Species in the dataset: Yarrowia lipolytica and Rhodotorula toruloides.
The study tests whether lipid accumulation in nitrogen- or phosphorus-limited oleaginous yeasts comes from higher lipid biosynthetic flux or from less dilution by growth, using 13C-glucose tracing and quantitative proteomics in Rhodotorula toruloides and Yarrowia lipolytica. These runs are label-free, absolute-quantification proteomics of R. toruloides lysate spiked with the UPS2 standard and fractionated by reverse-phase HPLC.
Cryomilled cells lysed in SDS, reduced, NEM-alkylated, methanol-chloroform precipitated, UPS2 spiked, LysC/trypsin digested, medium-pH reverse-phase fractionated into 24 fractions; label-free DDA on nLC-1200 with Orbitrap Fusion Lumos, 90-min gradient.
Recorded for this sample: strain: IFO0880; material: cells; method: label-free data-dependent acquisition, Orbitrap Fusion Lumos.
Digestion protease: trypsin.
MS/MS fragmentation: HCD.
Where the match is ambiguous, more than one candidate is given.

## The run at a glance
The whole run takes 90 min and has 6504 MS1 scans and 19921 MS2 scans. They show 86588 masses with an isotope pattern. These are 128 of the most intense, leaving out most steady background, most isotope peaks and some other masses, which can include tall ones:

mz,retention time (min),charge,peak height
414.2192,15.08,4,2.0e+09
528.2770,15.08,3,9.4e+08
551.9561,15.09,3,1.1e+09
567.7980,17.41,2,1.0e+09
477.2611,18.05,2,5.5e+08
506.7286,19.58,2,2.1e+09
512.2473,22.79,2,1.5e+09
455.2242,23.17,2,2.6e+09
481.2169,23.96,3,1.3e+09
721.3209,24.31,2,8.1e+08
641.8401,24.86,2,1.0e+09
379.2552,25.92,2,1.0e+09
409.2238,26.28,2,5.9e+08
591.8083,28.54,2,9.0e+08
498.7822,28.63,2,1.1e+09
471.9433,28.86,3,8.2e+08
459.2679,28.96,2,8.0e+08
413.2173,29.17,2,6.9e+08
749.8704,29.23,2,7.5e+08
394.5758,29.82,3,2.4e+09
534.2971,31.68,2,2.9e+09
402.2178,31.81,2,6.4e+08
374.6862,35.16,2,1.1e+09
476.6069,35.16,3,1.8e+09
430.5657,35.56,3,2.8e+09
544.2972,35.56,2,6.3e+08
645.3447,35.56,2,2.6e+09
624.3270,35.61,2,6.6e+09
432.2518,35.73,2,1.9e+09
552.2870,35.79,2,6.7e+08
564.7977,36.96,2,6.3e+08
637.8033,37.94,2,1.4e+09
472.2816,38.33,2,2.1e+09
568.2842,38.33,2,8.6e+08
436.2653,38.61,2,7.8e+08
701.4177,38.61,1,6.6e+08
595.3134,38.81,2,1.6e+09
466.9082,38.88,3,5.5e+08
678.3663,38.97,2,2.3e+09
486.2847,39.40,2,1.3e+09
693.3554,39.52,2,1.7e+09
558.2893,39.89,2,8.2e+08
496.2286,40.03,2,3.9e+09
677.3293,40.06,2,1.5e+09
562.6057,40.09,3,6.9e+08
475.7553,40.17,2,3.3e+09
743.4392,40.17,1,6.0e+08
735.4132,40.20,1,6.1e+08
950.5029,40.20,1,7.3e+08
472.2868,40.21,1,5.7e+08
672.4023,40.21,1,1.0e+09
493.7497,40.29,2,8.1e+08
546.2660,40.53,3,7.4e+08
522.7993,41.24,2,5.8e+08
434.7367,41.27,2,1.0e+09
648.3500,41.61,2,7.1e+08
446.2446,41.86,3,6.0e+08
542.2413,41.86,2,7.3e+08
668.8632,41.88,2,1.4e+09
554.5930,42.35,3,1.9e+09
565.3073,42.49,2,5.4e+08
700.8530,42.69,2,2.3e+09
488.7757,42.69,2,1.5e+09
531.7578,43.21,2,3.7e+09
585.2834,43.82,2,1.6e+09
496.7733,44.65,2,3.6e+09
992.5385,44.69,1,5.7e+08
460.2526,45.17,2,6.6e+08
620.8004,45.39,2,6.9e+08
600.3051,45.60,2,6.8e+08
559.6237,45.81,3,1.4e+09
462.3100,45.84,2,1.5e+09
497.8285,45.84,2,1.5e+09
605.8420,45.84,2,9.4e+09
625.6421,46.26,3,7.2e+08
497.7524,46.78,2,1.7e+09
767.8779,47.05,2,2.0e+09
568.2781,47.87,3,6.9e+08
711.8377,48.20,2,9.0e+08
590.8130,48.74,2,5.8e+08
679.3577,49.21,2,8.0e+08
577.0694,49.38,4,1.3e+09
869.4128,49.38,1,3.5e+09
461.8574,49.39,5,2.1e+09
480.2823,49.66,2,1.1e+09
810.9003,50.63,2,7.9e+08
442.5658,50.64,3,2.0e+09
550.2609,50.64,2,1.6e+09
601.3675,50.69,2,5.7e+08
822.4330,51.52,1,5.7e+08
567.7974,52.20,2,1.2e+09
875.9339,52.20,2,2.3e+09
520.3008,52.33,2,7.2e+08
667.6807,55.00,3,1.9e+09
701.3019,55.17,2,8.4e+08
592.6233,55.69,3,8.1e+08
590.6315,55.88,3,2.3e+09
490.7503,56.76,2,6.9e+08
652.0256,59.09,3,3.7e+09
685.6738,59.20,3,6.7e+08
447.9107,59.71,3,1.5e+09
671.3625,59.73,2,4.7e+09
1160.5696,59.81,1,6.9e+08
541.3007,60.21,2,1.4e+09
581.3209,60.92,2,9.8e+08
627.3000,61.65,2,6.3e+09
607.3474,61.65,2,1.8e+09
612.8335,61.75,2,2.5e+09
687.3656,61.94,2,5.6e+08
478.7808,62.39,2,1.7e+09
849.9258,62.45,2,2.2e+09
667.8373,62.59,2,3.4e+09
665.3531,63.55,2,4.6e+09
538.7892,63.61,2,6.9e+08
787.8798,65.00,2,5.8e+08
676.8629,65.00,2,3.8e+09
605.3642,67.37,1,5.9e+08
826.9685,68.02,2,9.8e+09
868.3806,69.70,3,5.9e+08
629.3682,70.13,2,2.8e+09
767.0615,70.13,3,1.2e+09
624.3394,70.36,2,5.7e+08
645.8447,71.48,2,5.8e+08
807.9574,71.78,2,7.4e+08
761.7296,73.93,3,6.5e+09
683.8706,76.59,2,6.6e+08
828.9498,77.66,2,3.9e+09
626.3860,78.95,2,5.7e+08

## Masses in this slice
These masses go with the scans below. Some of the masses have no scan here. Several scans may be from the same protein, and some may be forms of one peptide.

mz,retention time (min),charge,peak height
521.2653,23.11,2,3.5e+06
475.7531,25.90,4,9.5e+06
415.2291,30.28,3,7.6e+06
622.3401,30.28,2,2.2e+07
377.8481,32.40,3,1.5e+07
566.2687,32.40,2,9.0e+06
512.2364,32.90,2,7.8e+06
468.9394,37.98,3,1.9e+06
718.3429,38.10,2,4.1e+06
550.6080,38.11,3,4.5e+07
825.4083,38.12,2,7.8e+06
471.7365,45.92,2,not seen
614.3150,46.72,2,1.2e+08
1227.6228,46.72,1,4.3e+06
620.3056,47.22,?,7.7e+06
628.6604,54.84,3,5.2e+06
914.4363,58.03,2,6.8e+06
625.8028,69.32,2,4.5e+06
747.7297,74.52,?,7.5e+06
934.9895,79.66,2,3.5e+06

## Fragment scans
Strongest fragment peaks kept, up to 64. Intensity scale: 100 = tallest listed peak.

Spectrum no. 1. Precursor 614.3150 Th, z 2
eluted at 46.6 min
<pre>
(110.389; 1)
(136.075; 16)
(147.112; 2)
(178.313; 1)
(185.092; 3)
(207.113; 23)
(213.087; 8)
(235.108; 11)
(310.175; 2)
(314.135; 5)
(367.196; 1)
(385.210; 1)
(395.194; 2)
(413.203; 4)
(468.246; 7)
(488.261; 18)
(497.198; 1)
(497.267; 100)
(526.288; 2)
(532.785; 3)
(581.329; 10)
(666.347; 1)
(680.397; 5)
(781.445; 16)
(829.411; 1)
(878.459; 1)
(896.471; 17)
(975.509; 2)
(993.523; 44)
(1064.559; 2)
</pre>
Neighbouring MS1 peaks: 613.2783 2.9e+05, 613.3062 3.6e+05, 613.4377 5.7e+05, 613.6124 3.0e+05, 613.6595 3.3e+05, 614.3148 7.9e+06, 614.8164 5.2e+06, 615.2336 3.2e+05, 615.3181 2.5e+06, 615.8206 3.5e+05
Putative IDs:
- YAPDTVIGTYK: very strong
Protein: fumarate reductase (NADH) (AAT19DRAFT_11420, A0A2S9ZWR0)
Annotated peaks: y1 (147.112); y2 (310.175); y4 (468.246); y5 (581.329); y6 (680.397); y7 (781.445); y8 (896.471); y9 (993.523); y9^2+ (497.267); y10 (1064.559); y10^2+ (532.785); b2 (235.108); y8-H2O (878.459); y9-H2O (975.509); y9-H2O^2+ (488.261); a2 (207.113); internal-PD-CO (185.092); internal-PD (213.087); internal-PDT (314.135); internal-PDTV (413.203); internal-PDTVI (526.288); Imm-Y (136.075)

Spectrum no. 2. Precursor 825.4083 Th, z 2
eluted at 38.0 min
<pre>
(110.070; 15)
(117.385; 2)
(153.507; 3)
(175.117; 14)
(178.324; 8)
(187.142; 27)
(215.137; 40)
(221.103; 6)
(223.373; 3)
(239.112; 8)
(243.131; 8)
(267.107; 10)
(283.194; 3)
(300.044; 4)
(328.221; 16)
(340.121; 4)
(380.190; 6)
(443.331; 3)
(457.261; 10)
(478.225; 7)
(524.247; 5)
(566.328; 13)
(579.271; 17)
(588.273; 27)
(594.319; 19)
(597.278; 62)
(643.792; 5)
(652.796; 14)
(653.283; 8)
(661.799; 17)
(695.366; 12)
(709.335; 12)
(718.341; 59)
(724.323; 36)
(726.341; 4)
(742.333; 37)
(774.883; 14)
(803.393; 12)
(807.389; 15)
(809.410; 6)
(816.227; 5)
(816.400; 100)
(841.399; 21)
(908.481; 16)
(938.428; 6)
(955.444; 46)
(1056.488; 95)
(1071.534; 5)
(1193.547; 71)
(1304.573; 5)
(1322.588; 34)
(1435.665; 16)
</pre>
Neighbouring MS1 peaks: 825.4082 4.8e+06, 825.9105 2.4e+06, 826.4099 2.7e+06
Putative IDs:
- TLLEHTNVYTSSER: very strong
Protein: Inositol hexakisphosphate and diphosphoinositol-pentakisphosphate kinase (AAT19DRAFT_10341, A0A2T0A0H9)
Annotated peaks: y1 (175.117); y4 (478.225); y5 (579.271); y6 (742.333); y7 (841.399); y8 (955.444); y9 (1056.488); y10 (1193.547); y10^2+ (597.278); y11 (1322.588); y11^2+ (661.799); y12 (1435.665); y12^2+ (718.341); y13^2+ (774.883); b2 (215.137); b3 (328.221); b4 (457.261); b5 (594.319); b6 (695.366); b7 (809.410); b8 (908.481); b9 (1071.534); y6-H2O (724.323); y10-H2O^2+ (588.273); y11-H2O (1304.573); y11-H2O^2+ (652.796); y11-NH3^2+ (653.283); y12-H2O^2+ (709.335); a2 (187.142); a5 (566.328); prec-H2O^2+ (816.400); internal-HT-H2O (221.103); internal-HT (239.112); internal-LE (243.131); internal-EH (267.107); internal-LEH (380.190); Imm-H (110.070)

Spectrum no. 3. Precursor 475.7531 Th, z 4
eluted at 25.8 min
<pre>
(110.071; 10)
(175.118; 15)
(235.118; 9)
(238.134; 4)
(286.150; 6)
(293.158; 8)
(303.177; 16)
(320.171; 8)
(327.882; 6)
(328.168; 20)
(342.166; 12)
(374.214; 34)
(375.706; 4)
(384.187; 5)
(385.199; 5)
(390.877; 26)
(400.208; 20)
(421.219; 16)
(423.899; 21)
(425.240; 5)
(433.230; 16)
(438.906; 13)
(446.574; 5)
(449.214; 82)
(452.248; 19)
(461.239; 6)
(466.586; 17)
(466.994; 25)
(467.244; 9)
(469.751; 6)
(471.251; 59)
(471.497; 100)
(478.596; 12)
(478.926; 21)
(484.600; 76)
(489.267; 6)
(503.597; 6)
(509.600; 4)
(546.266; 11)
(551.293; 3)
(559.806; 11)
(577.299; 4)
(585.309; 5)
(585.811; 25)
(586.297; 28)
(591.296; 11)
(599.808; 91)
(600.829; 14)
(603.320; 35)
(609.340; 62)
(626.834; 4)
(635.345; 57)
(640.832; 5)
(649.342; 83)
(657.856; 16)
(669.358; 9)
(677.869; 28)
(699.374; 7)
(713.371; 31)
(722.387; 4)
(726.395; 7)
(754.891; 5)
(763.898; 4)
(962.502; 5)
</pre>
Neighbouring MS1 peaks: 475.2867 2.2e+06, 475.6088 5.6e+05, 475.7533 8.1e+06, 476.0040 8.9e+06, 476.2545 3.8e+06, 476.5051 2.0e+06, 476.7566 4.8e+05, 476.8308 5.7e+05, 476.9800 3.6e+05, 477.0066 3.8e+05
Putative IDs:
- RYEPHVRPYVQTAQR: very strong
Protein: Transcription factor hoxa13 (AAT19DRAFT_8668, A0A2T0AHZ7)
Annotated peaks: y1 (175.118); y2 (303.177); y3 (374.214); y4^2+ (238.134); y5 (603.320); y7^2+ (433.230); y8 (962.502); y9^2+ (559.806); y10^2+ (609.340); y11^2+ (677.869); y11^3+ (452.248); y12^2+ (726.395); y12^3+ (484.600); b2 (320.171); b3 (449.214); b4 (546.266); b5^2+ (342.166); b7^2+ (469.751); b9^2+ (599.808); b9^3+ (400.208); b10^2+ (649.342); b11^2+ (713.371); b12^2+ (763.898); b12^3+ (509.600); y2-NH3 (286.150); y5-H2O (585.309); y5-NH3 (586.297); y5-H2O^2+ (293.158); y9-NH3^2+ (551.293); y10-NH3^2+ (600.829); y11-NH3^2+ (669.358); b7-NH3^2+ (461.239); b9-NH3^2+ (591.296); b10-NH3^2+ (640.832); b12-H2O^2+ (754.891); a3 (421.219); prec-H2O^4+ (471.251); prec-NH3^4+ (471.497); internal-PH (235.118); Imm-H (110.071)

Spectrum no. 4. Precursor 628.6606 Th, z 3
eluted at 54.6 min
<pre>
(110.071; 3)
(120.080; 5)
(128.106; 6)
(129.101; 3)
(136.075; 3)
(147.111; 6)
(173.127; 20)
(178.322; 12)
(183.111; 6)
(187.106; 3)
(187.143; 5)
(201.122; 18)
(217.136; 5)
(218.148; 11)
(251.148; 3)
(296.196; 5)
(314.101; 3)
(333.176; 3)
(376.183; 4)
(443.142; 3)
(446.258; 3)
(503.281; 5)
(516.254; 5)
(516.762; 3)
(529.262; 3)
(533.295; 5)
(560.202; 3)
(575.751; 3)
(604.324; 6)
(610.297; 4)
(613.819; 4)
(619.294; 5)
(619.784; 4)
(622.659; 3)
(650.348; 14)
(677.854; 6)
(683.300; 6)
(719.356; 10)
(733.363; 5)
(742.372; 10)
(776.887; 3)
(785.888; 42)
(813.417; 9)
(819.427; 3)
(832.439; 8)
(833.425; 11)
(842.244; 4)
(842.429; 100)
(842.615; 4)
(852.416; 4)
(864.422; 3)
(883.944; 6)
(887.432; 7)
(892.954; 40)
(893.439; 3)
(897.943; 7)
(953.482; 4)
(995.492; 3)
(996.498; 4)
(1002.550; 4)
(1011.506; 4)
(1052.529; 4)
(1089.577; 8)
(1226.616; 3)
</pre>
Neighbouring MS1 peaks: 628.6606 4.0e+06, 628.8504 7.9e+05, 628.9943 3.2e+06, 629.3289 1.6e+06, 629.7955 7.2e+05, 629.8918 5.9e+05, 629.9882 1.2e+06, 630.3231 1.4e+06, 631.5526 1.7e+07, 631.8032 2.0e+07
Putative IDs:
- VTLSEGAHSAVLDASLDAK: very strong
Protein: Inositol hexakisphosphate and diphosphoinositol-pentakisphosphate kinase (AAT19DRAFT_10341, A0A2T0A0H9)
Annotated peaks: y1 (147.111); y2 (218.148); y3 (333.176); y4 (446.258); y5 (533.295); y6 (604.324); y7 (719.356); y8 (832.439); y10 (1002.550); y11 (1089.577); y12 (1226.616); y12^2+ (613.819); y14^2+ (677.854); y15^2+ (742.372); y16^2+ (785.888); y17^2+ (842.429); y18^2+ (892.954); b2 (201.122); b10 (953.482); b11 (1052.529); y1-H2O (129.101); y15-H2O^2+ (733.363); y16-H2O^2+ (776.887); y17-H2O^2+ (833.425); y18-H2O^2+ (883.944); b2-H2O (183.111); b3-H2O (296.196); b9-H2O (864.422); a2 (173.127); prec-H2O^3+ (622.659); Imm-H (110.071)

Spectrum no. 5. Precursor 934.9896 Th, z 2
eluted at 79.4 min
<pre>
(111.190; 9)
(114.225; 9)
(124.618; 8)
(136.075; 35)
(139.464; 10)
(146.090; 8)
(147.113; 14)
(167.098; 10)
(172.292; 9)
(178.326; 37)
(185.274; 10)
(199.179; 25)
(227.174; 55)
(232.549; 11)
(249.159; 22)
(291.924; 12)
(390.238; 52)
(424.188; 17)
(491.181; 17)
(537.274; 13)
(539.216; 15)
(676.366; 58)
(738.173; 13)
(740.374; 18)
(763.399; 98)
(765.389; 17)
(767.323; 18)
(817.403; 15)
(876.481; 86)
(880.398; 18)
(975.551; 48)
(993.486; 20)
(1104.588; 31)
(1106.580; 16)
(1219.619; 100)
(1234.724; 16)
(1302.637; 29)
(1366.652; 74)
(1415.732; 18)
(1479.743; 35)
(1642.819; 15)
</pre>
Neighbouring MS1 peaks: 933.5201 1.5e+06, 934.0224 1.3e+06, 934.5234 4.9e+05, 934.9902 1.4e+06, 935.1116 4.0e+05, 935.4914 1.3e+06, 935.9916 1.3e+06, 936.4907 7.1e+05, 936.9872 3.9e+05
Putative IDs:
- LLYLM(ox)DEVISPTMTVK: very strong
Protein: Cytochrome c oxidase subunit 2 (FGENESH: predicted gene_4.2, A0A0K3CCV0)
Annotated peaks: y1 (147.113); y6 (676.366); y7 (763.399); y8 (876.481); y9 (975.551); y10 (1104.588); y11 (1219.619); y12 (1366.652); y13 (1479.743); y13^2+ (740.374); b2 (227.174); b3 (390.238); b6 (765.389); b8 (993.486); b9 (1106.580); y13-CH4SO (1415.732); a2 (199.179); internal-YLM(ox) (424.188); internal-M(ox)DEV (491.181); internal-LYLM(ox) (537.274); internal-YLM(ox)D (539.216); Imm-Y (136.075)

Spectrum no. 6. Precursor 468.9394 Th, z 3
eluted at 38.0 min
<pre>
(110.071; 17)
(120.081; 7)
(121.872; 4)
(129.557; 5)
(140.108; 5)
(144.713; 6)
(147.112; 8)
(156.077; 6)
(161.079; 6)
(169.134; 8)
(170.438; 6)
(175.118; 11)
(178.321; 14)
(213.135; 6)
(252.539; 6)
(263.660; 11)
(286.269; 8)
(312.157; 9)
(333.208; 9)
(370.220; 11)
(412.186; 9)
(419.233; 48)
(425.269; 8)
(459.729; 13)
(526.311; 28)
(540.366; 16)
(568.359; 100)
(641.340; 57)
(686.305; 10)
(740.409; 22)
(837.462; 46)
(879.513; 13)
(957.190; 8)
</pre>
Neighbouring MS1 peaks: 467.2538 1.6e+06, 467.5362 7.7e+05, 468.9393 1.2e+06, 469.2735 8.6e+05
Putative IDs:
- NRVVVPVDTHIR: very strong
Protein: Cytochrome c oxidase subunit 2 (FGENESH: predicted gene_4.2, A0A0K3CCV0)
Annotated peaks: y1 (175.118); y3 (425.269); y3^2+ (213.135); y4 (526.311); y4^2+ (263.660); y5 (641.340); y6 (740.409); y7 (837.462); y7^2+ (419.233); b3 (370.220); b5 (568.359); b6^2+ (333.208); b8 (879.513); a5 (540.366); internal-PVD (312.157); Imm-H (110.071)

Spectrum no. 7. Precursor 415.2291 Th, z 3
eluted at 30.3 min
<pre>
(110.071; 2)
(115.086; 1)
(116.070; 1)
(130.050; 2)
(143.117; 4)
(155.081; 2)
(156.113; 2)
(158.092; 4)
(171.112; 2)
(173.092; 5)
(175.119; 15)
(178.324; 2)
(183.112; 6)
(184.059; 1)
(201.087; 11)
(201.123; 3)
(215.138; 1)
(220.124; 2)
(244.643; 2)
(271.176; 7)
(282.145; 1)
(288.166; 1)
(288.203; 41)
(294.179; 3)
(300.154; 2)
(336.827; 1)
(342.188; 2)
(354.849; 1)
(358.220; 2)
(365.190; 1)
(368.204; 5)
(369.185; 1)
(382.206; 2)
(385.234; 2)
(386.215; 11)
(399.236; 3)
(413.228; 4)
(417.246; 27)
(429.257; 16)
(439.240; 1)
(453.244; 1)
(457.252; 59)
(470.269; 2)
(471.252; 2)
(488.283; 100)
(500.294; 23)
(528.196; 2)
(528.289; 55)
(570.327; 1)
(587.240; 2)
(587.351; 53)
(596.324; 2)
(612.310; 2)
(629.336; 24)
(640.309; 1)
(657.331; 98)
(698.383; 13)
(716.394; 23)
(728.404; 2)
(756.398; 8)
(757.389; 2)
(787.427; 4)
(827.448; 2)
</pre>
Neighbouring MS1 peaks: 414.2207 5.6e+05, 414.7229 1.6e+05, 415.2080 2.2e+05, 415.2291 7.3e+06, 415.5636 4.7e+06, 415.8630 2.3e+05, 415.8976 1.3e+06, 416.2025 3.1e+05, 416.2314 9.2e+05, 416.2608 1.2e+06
Putative IDs:
- RAGTAAEVAELR: very strong
Protein: RHTO0S16e02608g1_1 (RHTO0S_16e02608g, A0A061BM81)
Annotated peaks: y1 (175.119); y2 (288.203); y3 (417.246); y4 (488.283); y4^2+ (244.643); y5 (587.351); y5^2+ (294.179); y6 (716.394); y7 (787.427); b4 (386.215); b5 (457.252); b6 (528.289); b7 (657.331); b8 (756.398); y1-NH3 (158.092); y2-NH3 (271.176); y3-H2O (399.236); y4-H2O (470.269); y4-NH3 (471.252); y5-NH3 (570.327); y6-H2O (698.383); b4-H2O (368.204); b4-NH3 (369.185); b5-H2O (439.240); b5-H2O^2+ (220.124); b7-NH3 (640.309); a4 (358.220); a5 (429.257); a6 (500.294); a7 (629.336); a8 (728.404); internal-VA-CO (143.117); internal-TA-H2O (155.081); internal-VA (171.112); internal-TA (173.092); internal-AE (201.087); internal-AEV-H2O (282.145); internal-AEV (300.154)

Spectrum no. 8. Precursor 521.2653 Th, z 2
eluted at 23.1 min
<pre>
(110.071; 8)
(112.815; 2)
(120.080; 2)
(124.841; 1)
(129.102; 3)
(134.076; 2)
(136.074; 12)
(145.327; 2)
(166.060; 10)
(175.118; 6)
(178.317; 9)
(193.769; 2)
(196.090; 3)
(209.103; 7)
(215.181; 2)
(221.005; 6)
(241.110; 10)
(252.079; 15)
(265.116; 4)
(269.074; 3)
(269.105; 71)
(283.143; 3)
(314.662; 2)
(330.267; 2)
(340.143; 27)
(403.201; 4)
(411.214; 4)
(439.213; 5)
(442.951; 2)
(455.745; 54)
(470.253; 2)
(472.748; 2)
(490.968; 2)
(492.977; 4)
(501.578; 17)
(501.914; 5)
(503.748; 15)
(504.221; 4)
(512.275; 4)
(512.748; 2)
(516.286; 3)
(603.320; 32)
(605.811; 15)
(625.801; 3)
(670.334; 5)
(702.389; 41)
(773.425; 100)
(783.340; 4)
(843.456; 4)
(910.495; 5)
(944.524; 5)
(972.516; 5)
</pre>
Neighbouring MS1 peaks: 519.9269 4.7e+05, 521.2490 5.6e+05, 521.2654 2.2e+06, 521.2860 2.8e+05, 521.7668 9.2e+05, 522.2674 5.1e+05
Putative IDs:
- MHAVSLNNR: very strong
Protein: GroES (Chaperonin 10)-like protein (AAT19DRAFT_16517, A0A2T0A3L9)
Annotated peaks: y1 (175.118); y3 (403.201); y4 (516.286); y5 (603.320); y6 (702.389); y7 (773.425); y8 (910.495); y8^2+ (455.745); b2 (269.105); b3 (340.143); b4 (439.213); a2 (241.110); a4 (411.214); prec-NH3^2+ (512.748); internal-HA (209.103); Imm-H (110.071)

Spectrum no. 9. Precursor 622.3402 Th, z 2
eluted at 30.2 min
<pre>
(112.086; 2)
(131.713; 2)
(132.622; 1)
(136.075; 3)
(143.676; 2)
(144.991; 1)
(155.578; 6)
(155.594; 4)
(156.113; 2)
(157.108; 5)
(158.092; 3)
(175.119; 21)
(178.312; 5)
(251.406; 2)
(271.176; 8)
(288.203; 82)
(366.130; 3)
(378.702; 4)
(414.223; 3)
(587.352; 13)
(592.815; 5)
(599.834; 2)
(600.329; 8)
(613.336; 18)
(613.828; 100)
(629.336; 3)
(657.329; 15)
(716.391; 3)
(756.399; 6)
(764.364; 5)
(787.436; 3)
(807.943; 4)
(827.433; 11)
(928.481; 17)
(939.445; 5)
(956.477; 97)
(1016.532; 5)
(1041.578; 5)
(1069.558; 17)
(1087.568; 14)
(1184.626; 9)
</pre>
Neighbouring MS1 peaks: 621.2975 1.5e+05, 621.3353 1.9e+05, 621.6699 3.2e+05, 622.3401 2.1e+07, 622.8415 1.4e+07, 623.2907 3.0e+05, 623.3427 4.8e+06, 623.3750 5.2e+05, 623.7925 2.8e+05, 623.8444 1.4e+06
The same neutral mass as scan 7, in a different charge state and at about the same time. Recurring here: scan 7's b7, b8, y1, y2, y5, y6 and y7.
Putative IDs:
- RAGTAAEVAELR: very strong
Protein: RHTO0S16e02608g1_1 (RHTO0S_16e02608g, A0A061BM81)
Annotated peaks: y1 (175.119); y2 (288.203); y5 (587.352); y6 (716.391); y7 (787.436); y10 (1016.532); y11 (1087.568); b7 (657.329); b8 (756.399); b8^2+ (378.702); b9 (827.433); b9^2+ (414.223); b10 (956.477); b11 (1069.558); y1-H2O (157.108); y1-NH3 (158.092); y2-NH3 (271.176); b10-NH3 (939.445); a7 (629.336); a10 (928.481); prec-H2O^2+ (613.336); prec-NH3^2+ (613.828); Imm-R-NH3 (112.086)

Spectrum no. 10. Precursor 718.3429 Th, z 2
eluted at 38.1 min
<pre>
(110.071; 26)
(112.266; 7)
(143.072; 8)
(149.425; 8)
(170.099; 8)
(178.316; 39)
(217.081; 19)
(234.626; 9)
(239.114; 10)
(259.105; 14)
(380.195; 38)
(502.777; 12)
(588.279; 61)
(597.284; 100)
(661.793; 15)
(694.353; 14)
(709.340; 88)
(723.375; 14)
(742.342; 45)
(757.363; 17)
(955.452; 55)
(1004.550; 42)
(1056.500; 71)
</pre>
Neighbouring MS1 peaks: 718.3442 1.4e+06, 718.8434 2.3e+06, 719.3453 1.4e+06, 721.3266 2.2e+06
Relative to scan 2, the neutral mass is about 214.13 Da lighter. The two peak together, so the shorter may have broken off the longer in the ion source. The peaks in common include that scan's y6, y8, y9 and y10^2+. Moved by the same mass: that scan's b5 to 380.195 (b3 here), b8 to 694.353 (b6 here).
Putative IDs:
- LEHTNVYTSSER: strong
Protein: Inositol hexakisphosphate and diphosphoinositol-pentakisphosphate kinase (AAT19DRAFT_10341, A0A2T0A0H9)
Annotated peaks: y6 (742.342); y8 (955.452); y9 (1056.500); y10^2+ (597.284); b3 (380.195); b6 (694.353); y10-H2O^2+ (588.279); prec-H2O^2+ (709.340); internal-SE (217.081); internal-HT (239.114); Imm-H (110.071)

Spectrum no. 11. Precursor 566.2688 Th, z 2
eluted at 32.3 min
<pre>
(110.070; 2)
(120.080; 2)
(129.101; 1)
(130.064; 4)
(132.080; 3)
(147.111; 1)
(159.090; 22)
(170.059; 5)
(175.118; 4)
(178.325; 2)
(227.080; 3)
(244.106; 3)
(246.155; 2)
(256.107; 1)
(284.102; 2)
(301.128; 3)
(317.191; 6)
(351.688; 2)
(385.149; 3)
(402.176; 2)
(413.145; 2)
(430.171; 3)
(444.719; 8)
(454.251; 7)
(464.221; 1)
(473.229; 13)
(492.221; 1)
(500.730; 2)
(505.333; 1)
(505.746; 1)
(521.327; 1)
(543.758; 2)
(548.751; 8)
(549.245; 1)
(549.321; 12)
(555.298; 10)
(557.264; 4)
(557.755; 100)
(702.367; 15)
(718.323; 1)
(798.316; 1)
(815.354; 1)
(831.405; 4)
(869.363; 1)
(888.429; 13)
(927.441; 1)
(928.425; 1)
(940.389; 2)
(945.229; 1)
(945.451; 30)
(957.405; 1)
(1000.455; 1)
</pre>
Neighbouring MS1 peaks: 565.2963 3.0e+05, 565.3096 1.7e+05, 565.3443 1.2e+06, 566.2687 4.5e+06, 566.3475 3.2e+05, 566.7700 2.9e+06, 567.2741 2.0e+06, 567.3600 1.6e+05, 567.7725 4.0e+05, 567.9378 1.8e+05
Putative IDs:
- WGGEFTHAAR: very strong
Protein: Inositol hexakisphosphate and diphosphoinositol-pentakisphosphate kinase (AAT19DRAFT_10341, A0A2T0A0H9)
Annotated peaks: y1 (175.118); y2 (246.155); y3 (317.191); y4 (454.251); y5 (555.298); y6 (702.367); y6^2+ (351.688); y7 (831.405); y8 (888.429); y8^2+ (444.719); y9 (945.451); y9^2+ (473.229); b2 (244.106); b3 (301.128); b4 (430.171); y9-H2O (927.441); y9-NH3 (928.425); y9-H2O^2+ (464.221); a4 (402.176); prec-H2O^2+ (557.264); prec-NH3^2+ (557.755); Imm-H (110.070); Imm-F (120.080); Imm-W (159.090)

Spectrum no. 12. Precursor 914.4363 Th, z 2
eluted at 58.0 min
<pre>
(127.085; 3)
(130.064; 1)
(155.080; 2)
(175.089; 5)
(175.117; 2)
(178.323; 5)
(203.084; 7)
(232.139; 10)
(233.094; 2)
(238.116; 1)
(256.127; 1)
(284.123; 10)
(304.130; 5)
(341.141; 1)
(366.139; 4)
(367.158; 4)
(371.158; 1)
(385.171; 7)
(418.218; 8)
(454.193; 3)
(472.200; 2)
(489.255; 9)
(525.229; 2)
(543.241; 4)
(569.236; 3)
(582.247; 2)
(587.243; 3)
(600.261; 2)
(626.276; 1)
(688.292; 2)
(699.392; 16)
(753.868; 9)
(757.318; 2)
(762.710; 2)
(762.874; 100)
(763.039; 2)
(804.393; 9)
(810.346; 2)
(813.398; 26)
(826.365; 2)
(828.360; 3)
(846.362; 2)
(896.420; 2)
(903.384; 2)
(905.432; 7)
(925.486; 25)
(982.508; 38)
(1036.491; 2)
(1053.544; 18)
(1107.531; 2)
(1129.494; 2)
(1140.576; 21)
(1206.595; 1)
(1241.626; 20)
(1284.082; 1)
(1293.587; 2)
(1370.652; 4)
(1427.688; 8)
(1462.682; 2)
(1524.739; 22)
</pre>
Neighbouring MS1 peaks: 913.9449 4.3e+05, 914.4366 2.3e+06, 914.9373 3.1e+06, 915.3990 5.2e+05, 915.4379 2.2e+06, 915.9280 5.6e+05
Putative IDs:
- AMTPGETSAGPEPIAWGR: very strong
Protein: Proteophosphoglycan 5 (AAT19DRAFT_13999, A0A2T0AAE3)
Annotated peaks: y1 (175.117); y2 (232.139); y3 (418.218); y4 (489.255); y6 (699.392); y8 (925.486); y9 (982.508); y10 (1053.544); y11 (1140.576); y12 (1241.626); y13 (1370.652); y14 (1427.688); y15 (1524.739); y15^2+ (762.874); y16^2+ (813.398); b2 (203.084); b3 (304.130); b6 (587.243); b7 (688.292); b9 (846.362); b10 (903.384); y15-H2O^2+ (753.868); y16-H2O^2+ (804.393); b6-H2O (569.236); b8-H2O (757.318); b9-H2O (828.360); a2 (175.089); prec-H2O^2+ (905.432); internal-PG-CO (127.085); internal-PG (155.080); internal-MT (233.094); internal-TPG-H2O (238.116); internal-TPG (256.127); internal-PGE (284.123); internal-TPGE (385.171); internal-PGETS (472.200); internal-PGETSA (543.241)

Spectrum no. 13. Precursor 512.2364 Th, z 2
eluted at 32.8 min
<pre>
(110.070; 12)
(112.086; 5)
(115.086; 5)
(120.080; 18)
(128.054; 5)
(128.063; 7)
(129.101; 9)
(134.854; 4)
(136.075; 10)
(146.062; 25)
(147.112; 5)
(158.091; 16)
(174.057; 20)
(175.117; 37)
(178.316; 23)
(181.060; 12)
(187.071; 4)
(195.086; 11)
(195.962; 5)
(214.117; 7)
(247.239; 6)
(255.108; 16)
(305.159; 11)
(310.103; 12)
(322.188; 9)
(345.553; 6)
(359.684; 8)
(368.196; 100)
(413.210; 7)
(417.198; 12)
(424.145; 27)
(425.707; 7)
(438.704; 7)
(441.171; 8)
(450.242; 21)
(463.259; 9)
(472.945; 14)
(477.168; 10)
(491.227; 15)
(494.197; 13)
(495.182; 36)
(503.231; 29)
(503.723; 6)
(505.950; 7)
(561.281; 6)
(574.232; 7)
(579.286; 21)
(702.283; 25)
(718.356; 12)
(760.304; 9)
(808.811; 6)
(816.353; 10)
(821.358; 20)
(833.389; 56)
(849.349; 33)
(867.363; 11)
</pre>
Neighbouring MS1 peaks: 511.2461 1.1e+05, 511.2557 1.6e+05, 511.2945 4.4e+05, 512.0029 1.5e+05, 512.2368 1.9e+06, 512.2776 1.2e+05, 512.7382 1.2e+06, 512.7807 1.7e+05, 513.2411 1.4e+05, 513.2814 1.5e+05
Putative IDs:
- (ac)-MDREQFR: strong
Protein: Pyridoxal phosphate-dependent transferase (AAT19DRAFT_10104, A0A2S9ZZQ5)
Annotated peaks: y1 (175.117); y2 (322.188); y3 (450.242); y4 (579.286); y5^2+ (368.196); y6^2+ (425.707); b1 (174.057); b4 (574.232); b5 (702.283); b6 (849.349); y1-NH3 (158.091); y2-NH3 (305.159); y4-H2O (561.281); y5-NH3 (718.356); y5-NH3^2+ (359.684); y6-NH3 (833.389); y6-NH3^2+ (417.198); a1 (146.062); a6 (821.358); prec-H2O^2+ (503.231); prec-NH3^2+ (503.723); Imm-R-NH3 (112.086); Imm-F (120.080)

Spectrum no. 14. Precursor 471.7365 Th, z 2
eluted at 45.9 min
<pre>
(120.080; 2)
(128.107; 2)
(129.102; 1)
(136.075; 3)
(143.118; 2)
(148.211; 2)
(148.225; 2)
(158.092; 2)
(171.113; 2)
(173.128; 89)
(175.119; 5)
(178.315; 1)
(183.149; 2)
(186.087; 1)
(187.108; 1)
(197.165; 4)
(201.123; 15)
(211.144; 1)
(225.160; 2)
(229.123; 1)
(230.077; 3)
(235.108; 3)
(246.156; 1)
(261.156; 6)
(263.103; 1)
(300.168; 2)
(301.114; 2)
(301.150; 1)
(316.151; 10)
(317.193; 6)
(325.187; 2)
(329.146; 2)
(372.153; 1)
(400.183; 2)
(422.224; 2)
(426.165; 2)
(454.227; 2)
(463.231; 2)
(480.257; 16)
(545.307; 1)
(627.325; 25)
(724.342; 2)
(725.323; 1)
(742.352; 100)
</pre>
Putative IDs:
- SIDFYAAR: very strong
Protein: RHTO0S16e02608g1_1 (RHTO0S_16e02608g, A0A061BM81)
Annotated peaks: y1 (175.119); y2 (246.156); y3 (317.193); y4 (480.257); y5 (627.325); y6 (742.352); b2 (201.123); b3 (316.151); y1-NH3 (158.092); y3-NH3 (300.168); y6-H2O (724.342); y6-NH3 (725.323); a2 (173.128); internal-YA (235.108); internal-DF (263.103); internal-DFY (426.165); Imm-F (120.080); Imm-Y (136.075)

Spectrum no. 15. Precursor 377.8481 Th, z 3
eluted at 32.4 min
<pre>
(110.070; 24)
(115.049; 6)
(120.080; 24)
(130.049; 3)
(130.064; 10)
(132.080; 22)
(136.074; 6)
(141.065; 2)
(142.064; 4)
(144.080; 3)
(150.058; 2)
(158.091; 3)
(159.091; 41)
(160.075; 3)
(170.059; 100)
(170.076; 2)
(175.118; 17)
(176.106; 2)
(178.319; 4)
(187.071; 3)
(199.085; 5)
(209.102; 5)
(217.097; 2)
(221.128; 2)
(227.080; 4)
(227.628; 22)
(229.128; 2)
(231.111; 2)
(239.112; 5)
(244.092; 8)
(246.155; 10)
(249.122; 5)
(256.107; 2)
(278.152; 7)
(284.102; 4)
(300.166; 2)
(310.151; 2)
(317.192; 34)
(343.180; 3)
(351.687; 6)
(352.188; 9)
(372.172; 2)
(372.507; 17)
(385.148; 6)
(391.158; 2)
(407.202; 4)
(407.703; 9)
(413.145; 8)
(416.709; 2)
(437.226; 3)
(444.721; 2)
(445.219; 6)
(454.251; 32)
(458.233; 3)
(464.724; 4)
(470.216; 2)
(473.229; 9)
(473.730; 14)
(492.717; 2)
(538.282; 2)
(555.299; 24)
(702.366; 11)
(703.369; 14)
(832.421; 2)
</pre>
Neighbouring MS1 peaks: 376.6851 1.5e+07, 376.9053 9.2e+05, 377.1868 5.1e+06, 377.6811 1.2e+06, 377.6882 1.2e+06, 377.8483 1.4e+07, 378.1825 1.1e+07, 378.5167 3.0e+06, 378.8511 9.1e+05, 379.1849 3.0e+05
The same neutral mass as scan 11, in a different charge state and at about the same time. The peaks in common include that scan's y2, y3, y4, y5, y6, y6^2+, y8^2+ and y9^2+.
Putative IDs:
- WGGEFTHAAR: very strong
Protein: Inositol hexakisphosphate and diphosphoinositol-pentakisphosphate kinase (AAT19DRAFT_10341, A0A2T0A0H9)
Annotated peaks: y1 (175.118); y2 (246.155); y3 (317.192); y4 (454.251); y4^2+ (227.628); y5 (555.299); y5^2+ (278.152); y6 (702.366); y6^2+ (351.687); y8^2+ (444.721); y9^2+ (473.229); y1-NH3 (158.091); y2-NH3 (229.128); y3-NH3 (300.166); y4-NH3 (437.226); y7-H2O^2+ (407.202); prec-NH3^3+ (372.172); internal-GG (115.049); internal-GE (187.071); internal-HA (209.102); internal-FT-CO (221.128); internal-FT-H2O (231.111); internal-TH (239.112); internal-GGE (244.092); internal-FT (249.122); internal-THA (310.151); internal-GGEF (391.158); Imm-H (110.070); Imm-F (120.080); Imm-W (159.091)

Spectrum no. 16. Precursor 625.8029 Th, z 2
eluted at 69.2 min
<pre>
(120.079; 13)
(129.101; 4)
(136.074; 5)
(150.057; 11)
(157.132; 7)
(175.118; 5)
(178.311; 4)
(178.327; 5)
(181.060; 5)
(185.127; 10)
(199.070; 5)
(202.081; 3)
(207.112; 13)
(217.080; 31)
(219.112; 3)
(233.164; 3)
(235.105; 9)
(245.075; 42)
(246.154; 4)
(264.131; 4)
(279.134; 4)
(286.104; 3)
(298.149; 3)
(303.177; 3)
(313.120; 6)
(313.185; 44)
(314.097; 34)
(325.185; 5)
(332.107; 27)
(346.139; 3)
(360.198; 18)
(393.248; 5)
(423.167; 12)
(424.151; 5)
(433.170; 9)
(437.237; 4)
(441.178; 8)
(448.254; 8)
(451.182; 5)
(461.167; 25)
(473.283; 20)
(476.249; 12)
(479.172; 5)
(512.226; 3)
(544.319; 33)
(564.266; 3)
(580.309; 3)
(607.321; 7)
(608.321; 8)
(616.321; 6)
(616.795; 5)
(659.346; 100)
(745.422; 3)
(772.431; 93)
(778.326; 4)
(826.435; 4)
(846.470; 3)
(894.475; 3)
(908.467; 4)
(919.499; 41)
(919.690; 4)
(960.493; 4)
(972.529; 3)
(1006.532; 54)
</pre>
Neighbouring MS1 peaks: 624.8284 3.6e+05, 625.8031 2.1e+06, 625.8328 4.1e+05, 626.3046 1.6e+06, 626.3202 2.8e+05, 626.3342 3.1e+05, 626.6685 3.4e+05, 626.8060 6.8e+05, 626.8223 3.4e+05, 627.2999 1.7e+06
Putative IDs:
- DESFLDAINAR: very strong
Protein: Pyridoxal phosphate-dependent transferase (AAT19DRAFT_10104, A0A2S9ZZQ5)
Annotated peaks: y1 (175.118); y2 (246.154); y3 (360.198); y4 (473.283); y5 (544.319); y6 (659.346); y7 (772.431); y8 (919.499); y9 (1006.532); b2 (245.075); b3 (332.107); b4 (479.172); b7 (778.326); b3-H2O (314.097); b4-H2O (461.167); a2 (217.080); a4 (451.182); prec-H2O^2+ (616.795); internal-AI-CO (157.132); internal-AI (185.127); internal-SF-CO (207.112); internal-SF (235.105); Imm-F (120.079)

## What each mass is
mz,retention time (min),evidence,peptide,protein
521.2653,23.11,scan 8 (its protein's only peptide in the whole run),MHAVSLNNR,GroES (Chaperonin 10)-like protein (A0A2T0A3L9) (rests on one peptide)
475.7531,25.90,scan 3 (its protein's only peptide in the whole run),RYEPHVRPYVQTAQR,Transcription factor hoxa13 (A0A2T0AHZ7) (rests on one peptide)
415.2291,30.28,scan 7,RAGTAAEVAELR,RHTO0S16e02608g1_1 (A0A061BM81)
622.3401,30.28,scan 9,RAGTAAEVAELR,RHTO0S16e02608g1_1 (A0A061BM81)
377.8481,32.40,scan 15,WGGEFTHAAR,Inositol hexakisphosphate and diphosphoinositol-pentakisphosphate kinase (A0A2T0A0H9)
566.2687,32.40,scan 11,WGGEFTHAAR,Inositol hexakisphosphate and diphosphoinositol-pentakisphosphate kinase (A0A2T0A0H9)
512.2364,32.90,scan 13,(ac)-MDREQFR,Pyridoxal phosphate-dependent transferase (A0A2S9ZZQ5)
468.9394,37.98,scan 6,NRVVVPVDTHIR,Cytochrome c oxidase subunit 2 (A0A0K3CCV0)
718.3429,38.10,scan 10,LEHTNVYTSSER,Inositol hexakisphosphate and diphosphoinositol-pentakisphosphate kinase (A0A2T0A0H9)
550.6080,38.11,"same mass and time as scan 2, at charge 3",TLLEHTNVYTSSER,Inositol hexakisphosphate and diphosphoinositol-pentakisphosphate kinase (A0A2T0A0H9)
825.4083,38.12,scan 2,TLLEHTNVYTSSER,Inositol hexakisphosphate and diphosphoinositol-pentakisphosphate kinase (A0A2T0A0H9)
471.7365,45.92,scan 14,SIDFYAAR,RHTO0S16e02608g1_1 (A0A061BM81)
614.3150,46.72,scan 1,YAPDTVIGTYK,fumarate reductase (NADH) (A0A2S9ZWR0)
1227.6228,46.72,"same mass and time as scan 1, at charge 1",YAPDTVIGTYK,fumarate reductase (NADH) (A0A2S9ZWR0)
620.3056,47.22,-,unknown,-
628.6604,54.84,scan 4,VTLSEGAHSAVLDASLDAK,Inositol hexakisphosphate and diphosphoinositol-pentakisphosphate kinase (A0A2T0A0H9)
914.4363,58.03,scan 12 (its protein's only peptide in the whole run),AMTPGETSAGPEPIAWGR,Proteophosphoglycan 5 (A0A2T0AAE3) (rests on one peptide)
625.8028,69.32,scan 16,DESFLDAINAR,Pyridoxal phosphate-dependent transferase (A0A2S9ZZQ5)
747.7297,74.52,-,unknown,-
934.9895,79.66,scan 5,LLYLM(ox)DEVISPTMTVK,Cytochrome c oxidase subunit 2 (A0A0K3CCV0)

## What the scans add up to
- Scans 2, 4, 10, 11 and 15: 4 peptides of Inositol hexakisphosphate and diphosphoinositol-pentakisphosphate kinase (AAT19DRAFT_10341, A0A2T0A0H9). These scans cover residues 479-488, 508-521 and 848-866 of its 952 residues.
- Scans 5 and 6: 2 peptides of Cytochrome c oxidase subunit 2 (FGENESH: predicted gene_4.2, A0A0K3CCV0). These scans cover residues 68-83 and 129-140 of its 188 residues.
- Scans 7, 9 and 14: 2 peptides of RHTO0S16e02608g1_1 (RHTO0S_16e02608g, A0A061BM81). These scans cover residues 139-150 and 182-189 of its 252 residues.
- Scans 13 and 16: 2 peptides of Pyridoxal phosphate-dependent transferase (AAT19DRAFT_10104, A0A2S9ZZQ5). These scans cover residues 1-7 and 301-311 of its 565 residues.